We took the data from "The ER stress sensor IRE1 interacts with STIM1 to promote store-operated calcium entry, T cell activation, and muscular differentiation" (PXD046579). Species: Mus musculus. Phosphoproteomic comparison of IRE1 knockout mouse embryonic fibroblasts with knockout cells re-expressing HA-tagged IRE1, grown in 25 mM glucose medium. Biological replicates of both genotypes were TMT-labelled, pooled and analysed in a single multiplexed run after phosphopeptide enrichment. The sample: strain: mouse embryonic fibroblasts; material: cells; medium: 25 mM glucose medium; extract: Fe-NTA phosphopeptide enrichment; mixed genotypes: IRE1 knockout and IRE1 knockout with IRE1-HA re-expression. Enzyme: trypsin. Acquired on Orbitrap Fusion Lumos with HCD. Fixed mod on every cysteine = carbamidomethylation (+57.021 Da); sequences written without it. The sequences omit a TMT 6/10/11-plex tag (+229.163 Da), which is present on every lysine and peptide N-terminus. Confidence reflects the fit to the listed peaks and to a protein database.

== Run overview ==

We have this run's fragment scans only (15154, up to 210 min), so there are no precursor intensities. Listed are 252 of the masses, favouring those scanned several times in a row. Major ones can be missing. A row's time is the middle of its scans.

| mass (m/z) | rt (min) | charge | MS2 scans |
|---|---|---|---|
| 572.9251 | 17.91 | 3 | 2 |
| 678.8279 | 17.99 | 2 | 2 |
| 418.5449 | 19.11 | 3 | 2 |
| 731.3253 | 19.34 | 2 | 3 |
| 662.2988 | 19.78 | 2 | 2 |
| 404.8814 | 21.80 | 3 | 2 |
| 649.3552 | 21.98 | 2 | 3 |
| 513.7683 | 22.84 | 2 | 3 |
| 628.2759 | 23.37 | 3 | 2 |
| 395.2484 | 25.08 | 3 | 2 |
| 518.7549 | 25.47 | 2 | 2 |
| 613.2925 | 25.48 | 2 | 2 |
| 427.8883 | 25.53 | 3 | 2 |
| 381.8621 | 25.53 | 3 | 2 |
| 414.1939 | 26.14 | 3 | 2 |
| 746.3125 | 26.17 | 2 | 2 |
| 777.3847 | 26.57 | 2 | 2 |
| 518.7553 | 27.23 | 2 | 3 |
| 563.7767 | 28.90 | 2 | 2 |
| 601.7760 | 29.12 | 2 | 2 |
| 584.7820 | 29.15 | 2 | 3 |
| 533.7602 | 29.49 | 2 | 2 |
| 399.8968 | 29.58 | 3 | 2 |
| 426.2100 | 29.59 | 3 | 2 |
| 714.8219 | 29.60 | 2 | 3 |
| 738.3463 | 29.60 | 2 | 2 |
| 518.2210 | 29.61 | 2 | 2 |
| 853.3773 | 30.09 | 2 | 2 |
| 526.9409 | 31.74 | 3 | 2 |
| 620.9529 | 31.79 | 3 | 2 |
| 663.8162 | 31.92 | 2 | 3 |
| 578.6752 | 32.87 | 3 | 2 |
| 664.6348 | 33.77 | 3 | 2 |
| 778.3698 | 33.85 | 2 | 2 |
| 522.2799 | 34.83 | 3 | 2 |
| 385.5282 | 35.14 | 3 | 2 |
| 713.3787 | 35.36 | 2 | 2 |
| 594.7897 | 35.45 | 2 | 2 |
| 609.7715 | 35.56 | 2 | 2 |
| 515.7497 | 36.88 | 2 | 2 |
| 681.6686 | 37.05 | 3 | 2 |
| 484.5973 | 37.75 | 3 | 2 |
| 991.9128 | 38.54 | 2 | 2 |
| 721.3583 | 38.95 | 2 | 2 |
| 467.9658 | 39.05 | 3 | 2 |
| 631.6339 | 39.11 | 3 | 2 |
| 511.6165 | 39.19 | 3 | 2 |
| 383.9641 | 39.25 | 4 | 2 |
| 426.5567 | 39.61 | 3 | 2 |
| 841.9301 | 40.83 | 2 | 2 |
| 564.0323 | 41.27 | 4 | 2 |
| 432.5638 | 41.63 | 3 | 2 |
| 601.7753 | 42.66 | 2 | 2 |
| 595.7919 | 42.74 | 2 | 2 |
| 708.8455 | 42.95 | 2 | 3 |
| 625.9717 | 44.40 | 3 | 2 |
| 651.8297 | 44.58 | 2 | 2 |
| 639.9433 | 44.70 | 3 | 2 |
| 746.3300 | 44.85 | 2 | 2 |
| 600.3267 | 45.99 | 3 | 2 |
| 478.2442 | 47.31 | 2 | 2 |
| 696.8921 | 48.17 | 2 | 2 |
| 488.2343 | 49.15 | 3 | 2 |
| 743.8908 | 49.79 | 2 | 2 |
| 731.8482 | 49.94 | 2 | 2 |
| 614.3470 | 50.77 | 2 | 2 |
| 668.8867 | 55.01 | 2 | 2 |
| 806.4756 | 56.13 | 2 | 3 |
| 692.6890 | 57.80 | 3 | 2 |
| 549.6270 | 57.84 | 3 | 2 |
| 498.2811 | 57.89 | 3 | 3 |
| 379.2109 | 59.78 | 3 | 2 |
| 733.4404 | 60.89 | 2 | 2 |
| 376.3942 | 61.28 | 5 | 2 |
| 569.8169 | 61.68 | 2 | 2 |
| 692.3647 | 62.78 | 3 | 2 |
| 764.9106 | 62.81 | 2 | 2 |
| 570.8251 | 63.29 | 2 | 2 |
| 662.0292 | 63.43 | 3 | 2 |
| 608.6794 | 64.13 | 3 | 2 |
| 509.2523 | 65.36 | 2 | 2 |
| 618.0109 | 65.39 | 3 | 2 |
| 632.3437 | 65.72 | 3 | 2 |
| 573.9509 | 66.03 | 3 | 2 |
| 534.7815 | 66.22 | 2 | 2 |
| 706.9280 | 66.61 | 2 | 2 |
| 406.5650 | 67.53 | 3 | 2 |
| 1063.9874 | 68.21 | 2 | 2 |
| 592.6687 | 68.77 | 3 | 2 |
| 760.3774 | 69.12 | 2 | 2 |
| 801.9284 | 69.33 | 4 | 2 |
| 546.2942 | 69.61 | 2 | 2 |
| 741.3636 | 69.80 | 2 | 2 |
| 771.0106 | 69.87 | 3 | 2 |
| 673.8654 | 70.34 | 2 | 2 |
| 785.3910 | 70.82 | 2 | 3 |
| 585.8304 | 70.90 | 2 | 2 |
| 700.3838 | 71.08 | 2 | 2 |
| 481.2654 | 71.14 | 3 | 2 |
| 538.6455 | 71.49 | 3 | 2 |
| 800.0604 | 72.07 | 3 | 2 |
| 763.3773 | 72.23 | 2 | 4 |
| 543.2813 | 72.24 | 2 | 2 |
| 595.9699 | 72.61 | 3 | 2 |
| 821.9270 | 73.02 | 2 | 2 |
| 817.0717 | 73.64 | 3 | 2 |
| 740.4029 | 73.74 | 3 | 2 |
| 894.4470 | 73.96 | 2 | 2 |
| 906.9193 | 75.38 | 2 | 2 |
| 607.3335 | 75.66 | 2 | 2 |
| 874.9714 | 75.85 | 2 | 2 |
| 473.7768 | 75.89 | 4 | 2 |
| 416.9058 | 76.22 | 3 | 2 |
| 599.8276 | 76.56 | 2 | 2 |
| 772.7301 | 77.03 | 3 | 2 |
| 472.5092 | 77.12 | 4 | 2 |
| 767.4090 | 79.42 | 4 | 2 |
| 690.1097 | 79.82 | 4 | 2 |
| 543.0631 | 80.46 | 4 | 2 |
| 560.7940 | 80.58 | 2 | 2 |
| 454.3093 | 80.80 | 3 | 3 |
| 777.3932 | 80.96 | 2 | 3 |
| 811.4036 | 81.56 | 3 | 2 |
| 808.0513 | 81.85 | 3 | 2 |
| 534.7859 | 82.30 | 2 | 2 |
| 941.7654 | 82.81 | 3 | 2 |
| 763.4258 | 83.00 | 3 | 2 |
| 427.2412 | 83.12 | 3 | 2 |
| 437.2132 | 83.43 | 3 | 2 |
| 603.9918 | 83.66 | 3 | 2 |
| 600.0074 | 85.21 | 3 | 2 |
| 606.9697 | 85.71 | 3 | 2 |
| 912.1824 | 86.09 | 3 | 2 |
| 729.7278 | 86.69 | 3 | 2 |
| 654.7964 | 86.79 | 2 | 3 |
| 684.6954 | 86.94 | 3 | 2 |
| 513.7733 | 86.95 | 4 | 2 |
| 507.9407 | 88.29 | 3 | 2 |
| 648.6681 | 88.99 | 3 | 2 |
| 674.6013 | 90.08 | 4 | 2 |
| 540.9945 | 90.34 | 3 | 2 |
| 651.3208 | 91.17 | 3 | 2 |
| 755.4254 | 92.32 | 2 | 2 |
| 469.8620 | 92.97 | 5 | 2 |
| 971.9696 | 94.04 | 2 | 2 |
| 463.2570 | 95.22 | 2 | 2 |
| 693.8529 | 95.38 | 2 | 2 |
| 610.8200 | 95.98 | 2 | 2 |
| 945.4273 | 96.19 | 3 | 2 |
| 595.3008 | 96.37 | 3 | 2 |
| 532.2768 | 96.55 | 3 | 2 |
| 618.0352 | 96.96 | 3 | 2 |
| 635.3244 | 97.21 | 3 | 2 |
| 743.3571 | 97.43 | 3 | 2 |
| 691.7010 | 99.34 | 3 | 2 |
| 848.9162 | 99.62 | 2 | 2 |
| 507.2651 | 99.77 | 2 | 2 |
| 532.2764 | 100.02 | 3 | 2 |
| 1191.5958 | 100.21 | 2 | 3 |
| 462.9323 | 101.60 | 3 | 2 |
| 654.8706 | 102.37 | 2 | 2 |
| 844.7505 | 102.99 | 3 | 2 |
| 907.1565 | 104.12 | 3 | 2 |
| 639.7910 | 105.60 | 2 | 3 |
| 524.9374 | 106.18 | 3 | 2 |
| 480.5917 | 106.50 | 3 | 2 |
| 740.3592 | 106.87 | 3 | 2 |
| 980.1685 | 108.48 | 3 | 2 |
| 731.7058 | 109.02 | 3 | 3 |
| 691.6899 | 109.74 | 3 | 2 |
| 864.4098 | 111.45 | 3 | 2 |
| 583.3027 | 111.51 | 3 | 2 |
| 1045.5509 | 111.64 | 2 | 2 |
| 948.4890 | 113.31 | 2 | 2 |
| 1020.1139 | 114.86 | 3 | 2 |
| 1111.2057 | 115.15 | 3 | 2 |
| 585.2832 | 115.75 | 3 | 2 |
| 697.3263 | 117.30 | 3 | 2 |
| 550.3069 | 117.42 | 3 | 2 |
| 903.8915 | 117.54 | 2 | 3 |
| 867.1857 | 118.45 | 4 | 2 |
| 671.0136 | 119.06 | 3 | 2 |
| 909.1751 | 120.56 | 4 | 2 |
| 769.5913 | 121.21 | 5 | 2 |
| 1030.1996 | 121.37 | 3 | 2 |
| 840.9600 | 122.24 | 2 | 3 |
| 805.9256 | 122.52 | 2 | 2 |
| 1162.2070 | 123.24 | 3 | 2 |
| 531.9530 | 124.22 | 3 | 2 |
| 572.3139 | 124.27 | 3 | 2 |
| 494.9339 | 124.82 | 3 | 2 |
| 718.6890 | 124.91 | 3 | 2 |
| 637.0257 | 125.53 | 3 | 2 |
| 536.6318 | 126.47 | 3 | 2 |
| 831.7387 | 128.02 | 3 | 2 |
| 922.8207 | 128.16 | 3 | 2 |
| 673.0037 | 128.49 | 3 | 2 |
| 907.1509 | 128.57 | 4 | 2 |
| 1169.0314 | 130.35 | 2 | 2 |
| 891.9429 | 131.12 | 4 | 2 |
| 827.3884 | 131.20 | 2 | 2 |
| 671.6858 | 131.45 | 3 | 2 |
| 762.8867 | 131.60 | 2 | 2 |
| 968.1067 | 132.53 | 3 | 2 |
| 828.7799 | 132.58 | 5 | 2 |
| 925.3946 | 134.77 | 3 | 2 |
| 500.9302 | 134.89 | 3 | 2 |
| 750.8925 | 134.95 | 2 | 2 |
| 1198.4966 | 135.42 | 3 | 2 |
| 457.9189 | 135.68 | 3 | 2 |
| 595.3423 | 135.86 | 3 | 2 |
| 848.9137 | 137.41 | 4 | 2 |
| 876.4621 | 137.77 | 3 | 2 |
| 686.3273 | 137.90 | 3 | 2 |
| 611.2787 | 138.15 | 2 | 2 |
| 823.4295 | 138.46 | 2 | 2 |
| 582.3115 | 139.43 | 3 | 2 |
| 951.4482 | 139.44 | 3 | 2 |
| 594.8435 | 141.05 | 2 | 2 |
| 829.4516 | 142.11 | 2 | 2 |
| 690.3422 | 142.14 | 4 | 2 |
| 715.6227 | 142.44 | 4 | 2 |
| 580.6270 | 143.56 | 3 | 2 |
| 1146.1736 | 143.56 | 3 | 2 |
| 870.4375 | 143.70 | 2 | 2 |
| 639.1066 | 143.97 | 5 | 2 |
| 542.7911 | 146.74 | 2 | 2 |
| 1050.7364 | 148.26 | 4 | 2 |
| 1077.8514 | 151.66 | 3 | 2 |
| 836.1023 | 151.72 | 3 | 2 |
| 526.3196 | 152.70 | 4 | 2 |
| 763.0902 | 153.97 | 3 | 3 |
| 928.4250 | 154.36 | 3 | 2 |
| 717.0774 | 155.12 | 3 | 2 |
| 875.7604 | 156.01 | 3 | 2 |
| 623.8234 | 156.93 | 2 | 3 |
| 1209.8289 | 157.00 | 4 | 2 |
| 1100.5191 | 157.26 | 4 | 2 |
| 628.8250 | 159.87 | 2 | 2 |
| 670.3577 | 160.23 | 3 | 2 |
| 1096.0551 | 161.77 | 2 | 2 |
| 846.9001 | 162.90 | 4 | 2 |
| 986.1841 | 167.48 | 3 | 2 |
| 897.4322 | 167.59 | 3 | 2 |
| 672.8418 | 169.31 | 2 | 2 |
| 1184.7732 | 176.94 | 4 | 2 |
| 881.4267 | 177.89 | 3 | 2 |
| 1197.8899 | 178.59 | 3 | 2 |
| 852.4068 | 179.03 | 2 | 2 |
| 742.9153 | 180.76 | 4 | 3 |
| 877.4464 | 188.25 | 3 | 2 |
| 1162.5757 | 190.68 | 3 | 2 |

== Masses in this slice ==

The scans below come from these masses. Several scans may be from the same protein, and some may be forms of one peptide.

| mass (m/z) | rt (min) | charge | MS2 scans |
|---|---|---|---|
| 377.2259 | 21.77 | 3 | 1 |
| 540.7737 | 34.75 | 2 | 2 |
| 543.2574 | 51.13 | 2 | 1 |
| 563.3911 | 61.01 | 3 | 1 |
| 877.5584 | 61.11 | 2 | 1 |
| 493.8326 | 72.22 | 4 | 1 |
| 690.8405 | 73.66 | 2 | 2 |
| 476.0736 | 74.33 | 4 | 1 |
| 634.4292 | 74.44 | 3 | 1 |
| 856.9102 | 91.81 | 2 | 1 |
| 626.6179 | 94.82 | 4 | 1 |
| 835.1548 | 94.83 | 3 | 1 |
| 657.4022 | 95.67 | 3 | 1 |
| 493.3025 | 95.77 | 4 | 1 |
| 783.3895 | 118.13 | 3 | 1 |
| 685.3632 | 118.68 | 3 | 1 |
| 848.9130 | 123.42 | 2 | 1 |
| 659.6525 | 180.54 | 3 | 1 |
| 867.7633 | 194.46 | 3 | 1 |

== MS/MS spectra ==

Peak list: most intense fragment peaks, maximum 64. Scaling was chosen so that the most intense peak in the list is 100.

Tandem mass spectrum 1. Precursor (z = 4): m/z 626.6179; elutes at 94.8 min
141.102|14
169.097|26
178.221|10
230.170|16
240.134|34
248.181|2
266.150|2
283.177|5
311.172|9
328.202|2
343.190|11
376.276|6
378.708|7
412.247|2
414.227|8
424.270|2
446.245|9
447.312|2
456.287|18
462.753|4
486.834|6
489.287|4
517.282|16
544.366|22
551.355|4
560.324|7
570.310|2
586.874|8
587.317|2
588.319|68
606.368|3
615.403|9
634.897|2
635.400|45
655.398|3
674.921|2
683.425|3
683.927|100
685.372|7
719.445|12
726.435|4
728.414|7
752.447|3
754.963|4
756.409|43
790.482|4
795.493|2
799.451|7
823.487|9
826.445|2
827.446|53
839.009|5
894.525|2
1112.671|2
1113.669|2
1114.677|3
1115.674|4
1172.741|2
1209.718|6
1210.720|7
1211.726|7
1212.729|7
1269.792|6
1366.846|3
Fragment matches: 141.102: internal AP-CO, 169.097: internal AP, 230.170: whole tag, 240.134: internal AAP, 266.150: internal APP, 311.172: internal AAPA, 376.276: y1, 446.245: b2, 447.312: y2, 456.287: y9+++, 486.834: y5++, 489.287: a3, 517.282: b3, 544.366: y3, 551.355: y6++, 560.324: a4, 570.310: b4-H2O, 586.874: y7++, 588.319: b4, 615.403: y4, 635.400: y8++, 655.398: internal PAEK, 674.921: y9-H2O++, 683.927: y9++, 685.372: b5, 719.445: y10++, 726.435: internal PAEKA, 728.414: a6, 752.447: internal PPAEK, 754.963: y11++, 756.409: b6, 790.482: y12++, 799.451: a7, 823.487: internal PPAEKA, 827.446: b7, 839.009: y13++, 1172.741: y7, 1269.792: y8, 1366.846: y9
Top candidate: SEAAPAAPAAAPPAEKAPAK
Certainty: almost certain
Protein: Histone H1.2 (H1-2, P15864)

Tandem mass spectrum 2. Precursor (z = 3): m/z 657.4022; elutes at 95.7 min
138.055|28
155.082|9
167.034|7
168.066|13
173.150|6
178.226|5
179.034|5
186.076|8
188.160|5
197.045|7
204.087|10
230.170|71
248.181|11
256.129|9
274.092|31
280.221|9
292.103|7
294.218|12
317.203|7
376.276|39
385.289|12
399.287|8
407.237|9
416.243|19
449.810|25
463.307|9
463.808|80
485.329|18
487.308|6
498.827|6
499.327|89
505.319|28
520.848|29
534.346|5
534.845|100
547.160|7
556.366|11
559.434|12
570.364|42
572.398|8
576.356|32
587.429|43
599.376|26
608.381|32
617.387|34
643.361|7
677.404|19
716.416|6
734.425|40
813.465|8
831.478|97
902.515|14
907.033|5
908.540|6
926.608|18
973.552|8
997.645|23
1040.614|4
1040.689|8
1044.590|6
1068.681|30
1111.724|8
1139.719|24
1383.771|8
Fragment matches: 155.082: internal PG, 230.170: whole tag, 256.129: internal PGT, 294.218: b1++, 376.276: y1, 399.287: b3++, 407.237: y6-H2O++, 416.243: y6++, 463.808: b4++, 487.308: y2-H2O, 499.327: b5++, 505.319: y2, 534.845: b6++, 559.434: a1, 570.364: b7++, 576.356: y3, 587.429: b1, 677.404: y4, 716.416: y5-H2O, 734.425: y5, 813.465: y6-H2O, 831.478: y6, 902.515: y7, 926.608: b4, 973.552: y8, 997.645: b5, 1040.689: a6, 1044.590: y9, 1068.681: b6, 1111.724: a7, 1139.719: b7, 1383.771: y12
Top candidate: KPLEAAAPGTAEK
Certainty: almost certain
Protein: Serpin H1 (Serpinh1, P19324)

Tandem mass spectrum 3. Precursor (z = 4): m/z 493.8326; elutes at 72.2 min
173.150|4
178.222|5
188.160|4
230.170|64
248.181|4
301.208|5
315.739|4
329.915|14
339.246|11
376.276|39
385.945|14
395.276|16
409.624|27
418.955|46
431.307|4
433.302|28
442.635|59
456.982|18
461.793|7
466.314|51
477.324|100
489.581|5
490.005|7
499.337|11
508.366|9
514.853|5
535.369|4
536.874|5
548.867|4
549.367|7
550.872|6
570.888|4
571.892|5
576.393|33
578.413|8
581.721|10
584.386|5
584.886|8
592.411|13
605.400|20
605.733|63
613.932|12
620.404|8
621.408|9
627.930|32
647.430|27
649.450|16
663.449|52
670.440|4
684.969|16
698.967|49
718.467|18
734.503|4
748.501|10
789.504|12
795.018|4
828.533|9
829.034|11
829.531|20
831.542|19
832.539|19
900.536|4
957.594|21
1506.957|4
Fragment matches: 230.170: whole tag, 301.208: b1, 339.246: b3+++, 376.276: y1, 395.276: b5+++, 418.955: b6+++, 442.635: b7+++, 466.314: b8+++, 477.324: y2, 489.581: p-NH3++++, 499.337: b9+++, 508.366: b3++, 576.393: y3, 592.411: b5++, 627.930: b6++, 647.430: y4, 663.449: b7++, 698.967: b8++, 718.467: y5, 748.501: b9++, 789.504: y6, 957.594: y8
Top candidate: AKKPAAAAVTK
Certainty: almost certain
Protein: Histone H1.2 (H1-2, P15864)

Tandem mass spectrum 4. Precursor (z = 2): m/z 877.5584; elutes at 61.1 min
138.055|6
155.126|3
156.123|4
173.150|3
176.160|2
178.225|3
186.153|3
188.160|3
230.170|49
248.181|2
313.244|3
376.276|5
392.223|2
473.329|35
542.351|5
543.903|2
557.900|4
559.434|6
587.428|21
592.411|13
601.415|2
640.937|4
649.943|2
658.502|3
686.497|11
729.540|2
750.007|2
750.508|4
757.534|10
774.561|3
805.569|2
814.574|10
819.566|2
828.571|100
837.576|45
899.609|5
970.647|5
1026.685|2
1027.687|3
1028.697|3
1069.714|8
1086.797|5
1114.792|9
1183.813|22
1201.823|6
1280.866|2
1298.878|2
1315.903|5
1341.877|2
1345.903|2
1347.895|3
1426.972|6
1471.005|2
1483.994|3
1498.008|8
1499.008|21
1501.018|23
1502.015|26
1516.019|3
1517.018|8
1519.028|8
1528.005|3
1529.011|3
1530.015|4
Fragment matches: 230.170: whole tag, 376.276: y1, 473.329: y2, 542.351: y3-H3PO4, 557.900: b4++, 559.434: a1, 587.428: b1, 592.411: b5-H3PO4++, 640.937: b6-H3PO4++, 658.502: a2, 686.497: b2, 729.540: a3, 757.534: b3, 828.571: p-H3PO4++, 899.609: y4-H3PO4, 970.647: y5-H3PO4, 1069.714: y6-H3PO4, 1086.797: a4, 1114.792: b4, 1183.813: b5-H3PO4, 1280.866: b6-H3PO4
Top candidate: KVAKS(ph)PK
Certainty: almost certain
Protein: Histone H1.2 (H1-2, P15864) (or a close relative)

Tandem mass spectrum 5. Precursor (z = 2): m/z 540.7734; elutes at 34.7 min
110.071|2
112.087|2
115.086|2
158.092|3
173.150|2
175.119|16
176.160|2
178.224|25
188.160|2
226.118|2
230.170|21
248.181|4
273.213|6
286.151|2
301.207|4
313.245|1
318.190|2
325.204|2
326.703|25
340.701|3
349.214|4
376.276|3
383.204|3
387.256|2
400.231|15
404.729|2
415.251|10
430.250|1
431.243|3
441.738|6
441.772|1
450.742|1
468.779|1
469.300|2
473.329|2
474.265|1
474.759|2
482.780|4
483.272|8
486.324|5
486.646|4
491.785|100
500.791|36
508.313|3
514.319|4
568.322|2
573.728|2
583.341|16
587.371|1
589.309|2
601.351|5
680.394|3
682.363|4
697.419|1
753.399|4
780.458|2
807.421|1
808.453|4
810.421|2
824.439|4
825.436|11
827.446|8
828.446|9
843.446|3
Fragment matches: 112.087: Imm-R-NH3, 158.092: y1-NH3, 175.119: y1, 226.118: internal PQ, 230.170: whole tag, 273.213: a1, 286.151: y2-NH3, 301.207: b1, 383.204: y3-NH3, 387.256: a2, 400.231: y3, 415.251: b2, 486.324: a3, 491.785: p-H3PO4++, 514.319: b3, 568.322: y5-H3PO4, 583.341: b4-H3PO4, 680.394: b5-H3PO4, 682.363: y6-H3PO4, 808.453: b6-H3PO4
Top candidate: ANVS(ph)PQR
Certainty: almost certain
Protein: Ral GTPase activating protein, alpha subunit 1 (Ralgapa1, A0A2I3BRX9)

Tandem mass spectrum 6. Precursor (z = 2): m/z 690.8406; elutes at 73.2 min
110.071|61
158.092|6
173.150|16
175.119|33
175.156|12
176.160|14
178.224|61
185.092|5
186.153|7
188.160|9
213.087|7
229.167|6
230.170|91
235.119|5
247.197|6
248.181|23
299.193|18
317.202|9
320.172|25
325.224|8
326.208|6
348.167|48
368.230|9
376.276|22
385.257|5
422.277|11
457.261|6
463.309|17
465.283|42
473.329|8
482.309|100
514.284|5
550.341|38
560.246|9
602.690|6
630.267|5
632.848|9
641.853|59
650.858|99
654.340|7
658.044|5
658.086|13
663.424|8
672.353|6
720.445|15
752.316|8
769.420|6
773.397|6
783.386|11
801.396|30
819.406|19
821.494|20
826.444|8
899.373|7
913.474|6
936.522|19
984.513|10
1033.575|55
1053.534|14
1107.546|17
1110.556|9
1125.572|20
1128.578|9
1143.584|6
Fragment matches: 158.092: y1-NH3, 175.119: y1, 230.170: whole tag, 368.230: y3-NH3, 385.257: y3, 457.261: b3-H3PO4, 465.283: y4-NH3, 482.309: y4, 514.284: b4-H3PO4, 641.853: p-H3PO4++, 672.353: b6-H3PO4, 752.316: b6-H2O, 769.420: y7, 801.396: b7-H3PO4, 826.444: y8, 899.373: b7, 913.474: y9, 984.513: y10
Top candidate: S(ph)ASGASEPPLR
Certainty: highly likely
Protein: UPF0488 protein C8orf33 homolog (Q3U6N9)

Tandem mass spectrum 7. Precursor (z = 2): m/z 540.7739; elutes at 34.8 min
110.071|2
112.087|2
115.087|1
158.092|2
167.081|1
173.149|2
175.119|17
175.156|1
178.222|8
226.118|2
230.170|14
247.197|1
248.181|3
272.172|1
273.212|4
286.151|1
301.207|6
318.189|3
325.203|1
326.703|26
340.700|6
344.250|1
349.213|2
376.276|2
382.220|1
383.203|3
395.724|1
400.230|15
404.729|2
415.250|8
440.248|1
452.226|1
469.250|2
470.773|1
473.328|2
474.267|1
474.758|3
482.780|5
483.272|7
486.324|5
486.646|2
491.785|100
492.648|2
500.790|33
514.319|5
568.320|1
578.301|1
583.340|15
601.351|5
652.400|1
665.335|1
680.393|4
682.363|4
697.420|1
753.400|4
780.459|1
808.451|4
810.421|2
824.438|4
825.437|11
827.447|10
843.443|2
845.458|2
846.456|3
The same precursor as scan 5 and at about the same time. The peaks in common include that scan's b1, b2, b3, y1 and y3.
Fragment matches: 112.087: Imm-R-NH3, 158.092: y1-NH3, 175.119: y1, 226.118: internal PQ, 230.170: whole tag, 273.212: a1, 286.151: y2-NH3, 301.207: b1, 382.220: y3-H2O, 383.203: y3-NH3, 400.230: y3, 415.250: b2, 469.250: y4-H3PO4, 486.324: a3, 491.785: p-H3PO4++, 514.319: b3, 568.320: y5-H3PO4, 583.340: b4-H3PO4, 680.393: b5-H3PO4, 682.363: y6-H3PO4, 808.451: b6-H3PO4
Top candidate: ANVS(ph)PQR
Certainty: almost certain
Protein: Ral GTPase activating protein, alpha subunit 1 (Ralgapa1, A0A2I3BRX9)

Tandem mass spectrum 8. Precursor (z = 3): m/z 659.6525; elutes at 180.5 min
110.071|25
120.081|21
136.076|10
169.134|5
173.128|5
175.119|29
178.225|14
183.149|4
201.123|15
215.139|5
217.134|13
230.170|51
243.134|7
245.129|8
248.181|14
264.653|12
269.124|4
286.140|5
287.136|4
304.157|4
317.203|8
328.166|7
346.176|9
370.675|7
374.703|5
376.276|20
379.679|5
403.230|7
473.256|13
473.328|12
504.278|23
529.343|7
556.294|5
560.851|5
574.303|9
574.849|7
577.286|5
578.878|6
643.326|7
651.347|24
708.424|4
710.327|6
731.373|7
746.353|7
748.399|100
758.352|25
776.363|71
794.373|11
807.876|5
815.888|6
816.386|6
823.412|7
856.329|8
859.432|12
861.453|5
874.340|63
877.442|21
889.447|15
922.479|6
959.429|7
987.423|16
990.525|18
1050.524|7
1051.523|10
Fragment matches: 120.081: Imm-F, 173.128: internal TV-CO, 175.119: y1, 201.123: internal TV, 215.139: internal LE-CO, 217.134: internal PF-CO, 230.170: whole tag, 243.134: internal LE, 245.129: internal PF, 287.136: y2-NH3, 317.203: b1, 328.166: internal PFT-H2O, 346.176: internal PFT, 374.703: y6++, 403.230: y3, 473.256: b3-H3PO4, 504.278: y4, 574.303: b4-H3PO4, 651.347: y5, 731.373: y6-NH3, 748.399: y6, 776.363: b6-H3PO4, 856.329: b6-H2O, 859.432: y7-H2O, 874.340: b6, 877.442: y7, 889.447: b7-H3PO4, 959.429: a7, 987.423: b7, 990.525: y8
Top candidate: SS(ph)STSDILEPFTVER
Certainty: about even
Other candidates: SSS(ph)TSDILEPFTVER - about even; SSST(ph)SDILEPFTVER - less likely
Protein: Ral GTPase activating protein, alpha subunit 1 (Ralgapa1, A0A2I3BRX9)

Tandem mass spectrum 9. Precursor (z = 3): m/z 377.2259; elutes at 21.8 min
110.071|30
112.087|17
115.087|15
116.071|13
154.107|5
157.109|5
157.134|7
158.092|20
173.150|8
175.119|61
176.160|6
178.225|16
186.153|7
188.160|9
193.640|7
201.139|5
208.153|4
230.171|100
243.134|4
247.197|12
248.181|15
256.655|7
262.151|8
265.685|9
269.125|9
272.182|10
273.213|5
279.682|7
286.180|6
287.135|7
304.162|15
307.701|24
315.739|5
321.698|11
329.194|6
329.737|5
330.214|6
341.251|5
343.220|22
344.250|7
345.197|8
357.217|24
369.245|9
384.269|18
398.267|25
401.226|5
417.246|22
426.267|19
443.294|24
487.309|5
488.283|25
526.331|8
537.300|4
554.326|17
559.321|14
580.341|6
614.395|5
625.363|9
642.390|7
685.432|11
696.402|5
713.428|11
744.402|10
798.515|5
Fragment matches: 112.087: Imm-R-NH3, 157.109: y1-H2O, 158.092: y1-NH3, 175.119: y1, 193.640: b1++, 230.171: whole tag, 286.180: b3++, 287.135: y2-NH3, 304.162: y2, 321.698: b4++, 357.217: b5++, 417.246: y3, 426.267: b2-NH3, 443.294: b2, 488.283: y4, 554.326: b3-NH3, 559.321: y5, 614.395: a4, 625.363: b4-NH3, 642.390: b4, 685.432: a5, 696.402: b5-NH3, 713.428: b5, 744.402: y7
Top candidate: RGQAALER
Certainty: almost certain
Protein: Large ribosomal subunit protein uL13 (Rpl13a, P19253)

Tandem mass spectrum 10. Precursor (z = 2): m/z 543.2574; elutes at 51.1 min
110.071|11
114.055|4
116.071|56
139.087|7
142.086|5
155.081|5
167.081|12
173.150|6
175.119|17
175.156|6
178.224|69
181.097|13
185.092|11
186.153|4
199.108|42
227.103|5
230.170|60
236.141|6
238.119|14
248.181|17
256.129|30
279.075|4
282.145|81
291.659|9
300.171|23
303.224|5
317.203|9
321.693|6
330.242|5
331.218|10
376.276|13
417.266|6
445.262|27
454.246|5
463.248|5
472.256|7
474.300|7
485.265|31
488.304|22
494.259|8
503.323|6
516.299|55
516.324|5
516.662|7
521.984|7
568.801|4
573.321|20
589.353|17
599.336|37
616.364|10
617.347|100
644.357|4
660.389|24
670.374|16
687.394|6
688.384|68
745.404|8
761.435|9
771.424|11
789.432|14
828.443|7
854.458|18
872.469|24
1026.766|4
Fragment matches: 116.071: y1, 199.108: y2-H3PO4, 230.170: whole tag, 279.075: y2-H2O, 303.224: a1, 331.218: b1, 417.266: a2, 445.262: b2, 488.304: a3, 516.299: b3, 589.353: a4, 599.336: b4-H2O, 617.347: b4, 660.389: a5, 670.374: b5-H2O, 688.384: b5, 761.435: a6, 771.424: b6-H2O, 789.432: b6, 872.469: b7-H3PO4
Top candidate: TNATATT(ph)P
Certainty: almost certain
Protein: Protein Abitram (Abitram, Q80ZQ9)

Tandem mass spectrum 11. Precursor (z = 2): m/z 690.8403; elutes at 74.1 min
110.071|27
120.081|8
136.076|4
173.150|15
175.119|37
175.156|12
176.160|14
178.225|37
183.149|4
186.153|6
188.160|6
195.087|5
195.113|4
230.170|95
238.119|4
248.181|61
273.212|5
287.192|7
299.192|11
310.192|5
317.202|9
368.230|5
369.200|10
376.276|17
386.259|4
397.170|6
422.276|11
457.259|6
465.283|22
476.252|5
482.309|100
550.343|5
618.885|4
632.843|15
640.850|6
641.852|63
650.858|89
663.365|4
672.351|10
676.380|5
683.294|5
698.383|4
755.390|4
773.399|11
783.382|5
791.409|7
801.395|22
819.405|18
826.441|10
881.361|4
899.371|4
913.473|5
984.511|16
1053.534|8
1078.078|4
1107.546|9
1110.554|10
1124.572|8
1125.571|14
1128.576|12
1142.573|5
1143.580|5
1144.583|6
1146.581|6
The same precursor as scan 6. Shared peaks include scan 6's b7, y1, y4, y8, y9 and y10.
Fragment matches: 175.119: y1, 230.170: whole tag, 368.230: y3-NH3, 397.170: b1, 457.259: b3-H3PO4, 465.283: y4-NH3, 482.309: y4, 641.852: p-H3PO4++, 672.351: b6-H3PO4, 683.294: b5, 698.383: y6, 801.395: b7-H3PO4, 826.441: y8, 881.361: b7-H2O, 899.371: b7, 913.473: y9, 984.511: y10
Top candidate: S(ph)ASGASEPPLR
Certainty: almost certain
Protein: UPF0488 protein C8orf33 homolog (Q3U6N9)

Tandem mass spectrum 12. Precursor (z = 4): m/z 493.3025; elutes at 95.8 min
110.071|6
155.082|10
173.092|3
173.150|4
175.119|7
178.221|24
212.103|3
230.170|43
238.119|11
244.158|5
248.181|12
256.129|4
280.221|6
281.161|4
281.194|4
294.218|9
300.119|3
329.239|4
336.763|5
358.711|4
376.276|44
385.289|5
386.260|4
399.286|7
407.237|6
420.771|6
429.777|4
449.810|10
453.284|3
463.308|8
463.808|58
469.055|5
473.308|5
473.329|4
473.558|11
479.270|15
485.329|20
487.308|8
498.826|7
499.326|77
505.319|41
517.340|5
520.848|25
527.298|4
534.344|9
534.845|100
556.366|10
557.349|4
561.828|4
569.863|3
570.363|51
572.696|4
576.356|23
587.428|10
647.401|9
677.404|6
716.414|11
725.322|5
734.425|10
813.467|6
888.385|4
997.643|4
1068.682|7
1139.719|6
The same neutral mass as scan 2, in a different charge state and at about the same time. Recurring here: scan 2's b6++, b7, b7++, y1, y2, y3, y4 and y5.
Fragment matches: 155.082: internal PG, 173.092: internal TA, 230.170: whole tag, 238.119: internal PGT-H2O, 244.158: y2-H2O++, 256.129: internal PGT, 294.218: b1++, 358.711: y5-H2O++, 376.276: y1, 399.286: b3++, 407.237: y6-H2O++, 463.808: b4++, 487.308: y2-H2O, 499.326: b5++, 505.319: y2, 534.845: b6++, 570.363: b7++, 576.356: y3, 587.428: b1, 647.401: b9++, 677.404: y4, 716.414: y5-H2O, 734.425: y5, 813.467: y6-H2O, 997.643: b5, 1068.682: b6, 1139.719: b7
Top candidate: KPLEAAAPGTAEK
Certainty: almost certain
Protein: Serpin H1 (Serpinh1, P19324)

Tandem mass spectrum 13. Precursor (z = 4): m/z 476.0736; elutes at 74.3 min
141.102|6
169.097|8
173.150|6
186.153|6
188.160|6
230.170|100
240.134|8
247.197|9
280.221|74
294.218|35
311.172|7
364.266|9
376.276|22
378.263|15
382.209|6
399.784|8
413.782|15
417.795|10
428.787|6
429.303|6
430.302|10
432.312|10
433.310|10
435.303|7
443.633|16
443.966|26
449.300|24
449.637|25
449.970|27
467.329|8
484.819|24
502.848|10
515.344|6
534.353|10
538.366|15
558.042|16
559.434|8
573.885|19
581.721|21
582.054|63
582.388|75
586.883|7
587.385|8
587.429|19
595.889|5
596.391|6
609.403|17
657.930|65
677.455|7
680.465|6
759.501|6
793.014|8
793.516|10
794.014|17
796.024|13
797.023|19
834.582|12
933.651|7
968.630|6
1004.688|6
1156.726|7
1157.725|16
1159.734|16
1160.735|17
Fragment matches: 230.170: whole tag, 240.134: internal PAA, 294.218: b1++, 311.172: internal PAAA, 376.276: y1, 378.263: b3++, 382.209: internal PAAAA, 413.782: b4++, 417.795: y3++, 449.300: b5++, 467.329: y4++, 484.819: b6++, 502.848: y5++, 534.353: b7++, 538.366: y6++, 559.434: a1, 573.885: y7++, 587.429: b1, 609.403: y8++, 657.930: y9++, 834.582: y3, 933.651: y4, 968.630: b6, 1004.688: y5
Top candidate: KPAAAAVTKK
Certainty: almost certain
Protein: Histone H1.2 (H1-2, P15864)

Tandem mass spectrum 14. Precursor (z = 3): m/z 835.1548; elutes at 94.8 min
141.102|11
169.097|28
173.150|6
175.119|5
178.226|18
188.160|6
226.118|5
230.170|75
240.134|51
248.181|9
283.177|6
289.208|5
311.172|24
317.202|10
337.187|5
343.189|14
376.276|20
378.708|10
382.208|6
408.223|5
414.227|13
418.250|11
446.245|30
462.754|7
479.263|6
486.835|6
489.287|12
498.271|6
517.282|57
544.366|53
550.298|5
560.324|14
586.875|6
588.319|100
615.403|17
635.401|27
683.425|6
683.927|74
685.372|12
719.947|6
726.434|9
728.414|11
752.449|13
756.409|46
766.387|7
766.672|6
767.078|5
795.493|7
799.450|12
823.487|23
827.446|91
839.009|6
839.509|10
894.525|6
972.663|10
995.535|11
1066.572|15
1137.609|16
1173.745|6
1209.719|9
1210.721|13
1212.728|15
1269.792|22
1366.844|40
Same neutral mass as scan 1, at another charge and at about the same time. Shared peaks include scan 1's y4, y5++, y7++, y8, y8++, y9, y9++ and y13++.
Fragment matches: 141.102: internal AP-CO, 169.097: internal AP, 230.170: whole tag, 240.134: internal AAP, 289.208: a1, 311.172: internal AAPA, 317.202: b1, 337.187: internal PAAP, 376.276: y1, 408.223: internal PAAPA, 418.250: a2, 446.245: b2, 479.263: internal PAAPAA, 486.835: y5++, 489.287: a3, 517.282: b3, 544.366: y3, 560.324: a4, 586.875: y7++, 588.319: b4, 615.403: y4, 635.401: y8++, 683.927: y9++, 685.372: b5, 726.434: internal PAEKA, 728.414: a6, 752.449: internal PPAEK, 756.409: b6, 799.450: a7, 823.487: internal PPAEKA, 827.446: b7, 839.009: y13++, 839.509: y13++ isotope, 972.663: y5, 995.535: b9, 1066.572: b10, 1137.609: b11, 1269.792: y8, 1366.844: y9
Top candidate: SEAAPAAPAAAPPAEKAPAK
Certainty: almost certain
Protein: Histone H1.2 (H1-2, P15864)

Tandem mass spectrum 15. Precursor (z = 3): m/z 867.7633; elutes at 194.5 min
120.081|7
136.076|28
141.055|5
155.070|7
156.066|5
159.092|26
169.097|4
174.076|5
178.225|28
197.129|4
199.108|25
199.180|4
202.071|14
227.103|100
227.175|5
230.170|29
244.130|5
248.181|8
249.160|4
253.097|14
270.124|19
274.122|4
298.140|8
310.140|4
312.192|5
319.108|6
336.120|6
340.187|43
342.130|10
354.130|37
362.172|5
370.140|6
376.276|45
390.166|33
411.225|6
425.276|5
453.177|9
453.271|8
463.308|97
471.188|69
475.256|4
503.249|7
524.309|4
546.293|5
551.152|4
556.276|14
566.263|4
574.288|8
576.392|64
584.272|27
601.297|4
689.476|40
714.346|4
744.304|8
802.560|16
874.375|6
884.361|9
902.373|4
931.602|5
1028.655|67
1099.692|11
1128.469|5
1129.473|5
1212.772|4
Fragment matches: no assignments
Top candidate: no confident match

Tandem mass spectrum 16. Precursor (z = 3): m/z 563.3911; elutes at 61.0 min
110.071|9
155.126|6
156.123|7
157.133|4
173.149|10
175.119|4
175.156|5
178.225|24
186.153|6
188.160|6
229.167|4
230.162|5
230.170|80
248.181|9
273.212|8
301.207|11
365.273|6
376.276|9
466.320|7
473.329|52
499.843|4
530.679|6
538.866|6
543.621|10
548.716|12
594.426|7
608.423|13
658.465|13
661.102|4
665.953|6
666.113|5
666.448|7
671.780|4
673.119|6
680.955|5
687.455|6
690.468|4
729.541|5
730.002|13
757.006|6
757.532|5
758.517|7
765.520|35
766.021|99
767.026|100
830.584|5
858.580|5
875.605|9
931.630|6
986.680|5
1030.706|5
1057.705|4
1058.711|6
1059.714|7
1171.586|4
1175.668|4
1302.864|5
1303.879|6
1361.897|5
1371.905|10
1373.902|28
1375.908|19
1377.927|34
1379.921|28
Fragment matches: 230.170: whole tag, 273.212: a1, 301.207: b1, 376.276: y1, 466.320: y4++, 473.329: y2, 608.423: b5++, 658.465: b2, 729.541: a3, 757.532: b3, 830.584: y3, 858.580: b4, 931.630: y4, 1030.706: y5
Top candidate: AKVTKPK
Certainty: almost certain
Protein: Histone H1.2 (H1-2, P15864) (or a close relative)

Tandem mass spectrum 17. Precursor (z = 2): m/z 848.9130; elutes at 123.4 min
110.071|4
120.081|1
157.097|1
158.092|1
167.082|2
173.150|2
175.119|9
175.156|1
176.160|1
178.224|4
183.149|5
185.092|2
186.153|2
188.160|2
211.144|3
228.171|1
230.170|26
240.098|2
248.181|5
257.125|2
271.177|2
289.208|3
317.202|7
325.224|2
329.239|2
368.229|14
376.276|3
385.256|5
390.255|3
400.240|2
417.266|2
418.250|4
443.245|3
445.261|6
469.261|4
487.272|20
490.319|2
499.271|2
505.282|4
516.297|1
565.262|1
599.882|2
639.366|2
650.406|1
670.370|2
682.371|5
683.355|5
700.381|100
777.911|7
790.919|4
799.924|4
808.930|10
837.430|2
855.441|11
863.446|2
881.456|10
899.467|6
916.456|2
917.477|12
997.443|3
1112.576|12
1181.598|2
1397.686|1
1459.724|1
Fragment matches: 157.097: internal PS-CO, 158.092: y1-NH3, 167.082: internal PS-H2O, 175.119: y1, 183.149: internal PI-CO, 185.092: internal PS, 211.144: internal PI, 230.170: whole tag, 271.177: y2-NH3, 289.208: a1, 317.202: b1, 368.229: y3-NH3, 385.256: y3, 390.255: a2, 400.240: b2-H2O, 418.250: b2, 487.272: b3-H3PO4, 499.271: y4-NH3, 516.297: y4, 682.371: y6-H2O, 683.355: y6-NH3, 700.381: y6, 799.924: p-H3PO4++, 899.467: b7-H3PO4, 916.456: y8, 997.443: b7, 1112.576: y10, 1181.598: y11-H3PO4
Top candidate: STS(ph)PVTDPSMPIR
Certainty: almost certain
Protein: ETS-related transcription factor Elf-4 (Elf4, Q9Z2U4)

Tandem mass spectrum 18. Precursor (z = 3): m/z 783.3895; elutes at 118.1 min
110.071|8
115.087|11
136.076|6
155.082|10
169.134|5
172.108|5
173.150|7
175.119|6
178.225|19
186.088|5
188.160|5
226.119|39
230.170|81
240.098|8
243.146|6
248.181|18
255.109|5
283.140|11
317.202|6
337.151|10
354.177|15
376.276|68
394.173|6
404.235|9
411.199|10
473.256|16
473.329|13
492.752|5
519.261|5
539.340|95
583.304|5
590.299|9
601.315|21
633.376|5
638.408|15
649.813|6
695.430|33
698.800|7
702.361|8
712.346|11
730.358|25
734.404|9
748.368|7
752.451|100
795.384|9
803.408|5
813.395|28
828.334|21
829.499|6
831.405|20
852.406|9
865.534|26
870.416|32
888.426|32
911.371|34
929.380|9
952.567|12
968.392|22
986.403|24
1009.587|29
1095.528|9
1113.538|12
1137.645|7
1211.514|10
Fragment matches: 136.076: Imm-Y, 155.082: internal GP, 186.088: internal QG, 226.119: internal PQ, 230.170: whole tag, 283.140: internal GPQ, 317.202: b1, 354.177: internal PQQ, 376.276: y1, 404.235: b2, 411.199: internal GPQQ, 473.256: b3-H3PO4, 539.340: y2, 601.315: b4-H3PO4, 638.408: y3, 695.430: y4, 730.358: b5-H3PO4, 752.451: y5, 828.334: b5, 831.405: b6-H3PO4, 865.534: y6, 888.426: b7-H3PO4, 911.371: b6-H2O, 929.380: b6, 952.567: y7, 968.392: b7-H2O, 986.403: b7, 1009.587: y8, 1113.538: b9-H3PO4, 1137.645: y9, 1211.514: b9
Top candidate: SSS(ph)QETGPQQGSLGGVYK
Certainty: highly likely
Protein: Ral GTPase activating protein, alpha subunit 1 (Ralgapa1, A0A2I3BRX9)

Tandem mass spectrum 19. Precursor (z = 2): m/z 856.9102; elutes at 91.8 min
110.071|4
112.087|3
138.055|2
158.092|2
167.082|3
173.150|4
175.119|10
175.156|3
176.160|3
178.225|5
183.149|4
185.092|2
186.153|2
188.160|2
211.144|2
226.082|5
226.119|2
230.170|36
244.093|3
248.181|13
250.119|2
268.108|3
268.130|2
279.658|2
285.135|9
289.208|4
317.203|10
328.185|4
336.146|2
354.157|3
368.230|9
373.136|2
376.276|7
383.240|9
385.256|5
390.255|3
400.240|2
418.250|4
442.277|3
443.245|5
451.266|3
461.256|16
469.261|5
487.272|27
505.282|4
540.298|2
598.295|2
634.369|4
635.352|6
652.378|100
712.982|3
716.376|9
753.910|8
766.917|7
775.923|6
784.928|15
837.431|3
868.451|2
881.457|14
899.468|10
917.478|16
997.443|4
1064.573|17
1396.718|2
Against scan 17, the neutral mass is about 15.99 Da heavier. Recurring here: that scan's b1, b2, b7, y1 and y3. Shifted by that mass: that scan's y6 to 716.376.
Fragment matches: 112.087: Imm-R-NH3, 158.092: y1-NH3, 175.119: y1, 230.170: whole tag, 289.208: a1, 317.203: b1, 368.230: y3-NH3, 385.256: y3, 390.255: a2, 400.240: b2-H2O, 418.250: b2, 487.272: b3-H2O, 505.282: b3, 652.378: y6-CH4SO, 716.376: y6, 899.468: b7-H3PO4, 997.443: b7
Top candidate: STSPVT(ph)DPSM(ox)PIR
Certainty: more likely than not
Other candidates: STS(ph)PVTDPSM(ox)PIR - less likely
Protein: ETS-related transcription factor Elf-4 (Elf4, Q9Z2U4)

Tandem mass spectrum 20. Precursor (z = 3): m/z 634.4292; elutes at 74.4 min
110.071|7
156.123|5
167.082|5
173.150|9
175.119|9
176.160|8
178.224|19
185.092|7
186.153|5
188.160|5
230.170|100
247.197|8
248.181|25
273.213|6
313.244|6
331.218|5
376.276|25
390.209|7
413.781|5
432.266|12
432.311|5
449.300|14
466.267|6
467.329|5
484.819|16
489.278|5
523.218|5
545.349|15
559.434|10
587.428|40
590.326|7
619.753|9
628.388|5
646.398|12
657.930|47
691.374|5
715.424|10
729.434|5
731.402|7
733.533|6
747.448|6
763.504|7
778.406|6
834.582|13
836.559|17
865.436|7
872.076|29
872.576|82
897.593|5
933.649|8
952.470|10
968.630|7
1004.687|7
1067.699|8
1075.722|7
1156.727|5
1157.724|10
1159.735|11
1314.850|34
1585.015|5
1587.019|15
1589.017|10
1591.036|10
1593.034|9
Same neutral mass as scan 13, at another charge and at about the same time. Shared peaks include scan 13's b6, b6++, y1, y3, y4, y4++, y5 and y9++.
Fragment matches: 230.170: whole tag, 376.276: y1, 413.781: b4++, 449.300: b5++, 467.329: y4++, 484.819: b6++, 559.434: a1, 587.428: b1, 657.930: y9++, 733.533: y2, 763.504: b9++, 834.582: y3, 897.593: b5, 933.649: y4, 968.630: b6, 1004.687: y5, 1067.699: b7, 1075.722: y6, 1314.850: y9
Top candidate: KPAAAAVTKK
Certainty: almost certain
Protein: Histone H1.2 (H1-2, P15864)

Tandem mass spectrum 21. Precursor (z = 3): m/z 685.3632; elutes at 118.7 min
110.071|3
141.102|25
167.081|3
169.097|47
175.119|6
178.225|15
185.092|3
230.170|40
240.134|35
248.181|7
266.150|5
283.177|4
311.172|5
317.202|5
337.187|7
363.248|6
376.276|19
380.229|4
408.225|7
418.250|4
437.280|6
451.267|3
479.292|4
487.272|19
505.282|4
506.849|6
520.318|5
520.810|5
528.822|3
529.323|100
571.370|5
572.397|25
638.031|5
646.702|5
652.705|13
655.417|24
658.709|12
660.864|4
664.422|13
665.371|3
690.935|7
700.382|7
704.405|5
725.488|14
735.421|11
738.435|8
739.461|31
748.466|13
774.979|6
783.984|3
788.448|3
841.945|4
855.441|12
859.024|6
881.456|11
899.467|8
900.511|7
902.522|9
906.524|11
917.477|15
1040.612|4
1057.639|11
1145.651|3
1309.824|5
Compared with scan 17, this peptide measures about 357.26 Da heavier. Recurring here: that scan's b1 and b2. Shifted by that mass: scan 17's y6 to 1057.639 (y7 here).
Fragment matches: 230.170: whole tag, 317.202: b1, 363.248: y4-NH3++, 376.276: y1, 418.250: b2, 437.280: y5++, 487.272: b3-H3PO4, 520.318: y7-H2O++, 520.810: y7-NH3++, 529.323: y7++, 652.705: p-H3PO4+++, 725.488: y4-NH3, 735.421: y11++, 899.467: b7-H3PO4, 1040.612: y7-NH3, 1057.639: y7
Top candidate: STS(ph)PVTDPSMPIRK
Certainty: highly likely
Protein: ETS-related transcription factor Elf-4 (Elf4, Q9Z2U4)

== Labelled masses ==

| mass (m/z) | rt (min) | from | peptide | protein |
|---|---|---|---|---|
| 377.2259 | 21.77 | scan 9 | RGQAALER | Rpl13a |
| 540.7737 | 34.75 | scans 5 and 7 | ANVS(ph)PQR | Ralgapa1 |
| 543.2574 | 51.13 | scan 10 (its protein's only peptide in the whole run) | TNATATT(ph)P | Abitram (rests on one peptide) |
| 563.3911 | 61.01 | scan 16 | AKVTKPK | H1-2 (or a close relative) |
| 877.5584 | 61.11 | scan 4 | KVAKS(ph)PK | H1-2 (or a close relative) |
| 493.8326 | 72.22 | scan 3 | AKKPAAAAVTK | H1-2 |
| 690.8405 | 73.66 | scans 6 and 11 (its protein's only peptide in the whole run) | S(ph)ASGASEPPLR | UPF0488 protein C8orf33 homolog (Q3U6N9) (rests on one peptide) |
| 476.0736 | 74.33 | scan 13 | KPAAAAVTKK | H1-2 |
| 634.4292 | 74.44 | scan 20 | KPAAAAVTKK | H1-2 |
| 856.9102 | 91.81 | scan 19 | STSPVT(ph)DPSM(ox)PIR (site uncertain) | Elf4 |
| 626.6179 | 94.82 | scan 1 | SEAAPAAPAAAPPAEKAPAK | H1-2 |
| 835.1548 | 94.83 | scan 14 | SEAAPAAPAAAPPAEKAPAK | H1-2 |
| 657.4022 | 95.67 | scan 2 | KPLEAAAPGTAEK | Serpinh1 |
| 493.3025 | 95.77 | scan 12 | KPLEAAAPGTAEK | Serpinh1 |
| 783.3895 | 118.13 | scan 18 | SSS(ph)QETGPQQGSLGGVYK | Ralgapa1 |
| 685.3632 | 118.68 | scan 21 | STS(ph)PVTDPSMPIRK | Elf4 |
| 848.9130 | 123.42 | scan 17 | STS(ph)PVTDPSMPIR | Elf4 |
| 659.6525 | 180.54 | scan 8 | SS(ph)STSDILEPFTVER (site uncertain) | Ralgapa1 |
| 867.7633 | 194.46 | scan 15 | unknown | - |

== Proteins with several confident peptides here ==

- Scans 1, 3, 4, 13, 14, 16 and 20: 5 peptides of Histone H1.2 (H1-2, P15864). These scans cover residues 2-21, 158-175 and 177-183 of its 212 residues. 2 of the peptides could also come from a close relative.
- Scans 5, 7, 8 and 18: 3 peptides of Ral GTPase activating protein, alpha subunit 1 (Ralgapa1, A0A2I3BRX9). These scans cover residues 794-808, 1206-1223 and 1234-1240 of its 2538 residues.
- Scans 17, 19 and 21: 2 peptides of ETS-related transcription factor Elf-4 (Elf4, Q9Z2U4). These scans cover residues 185-198 of its 655 residues.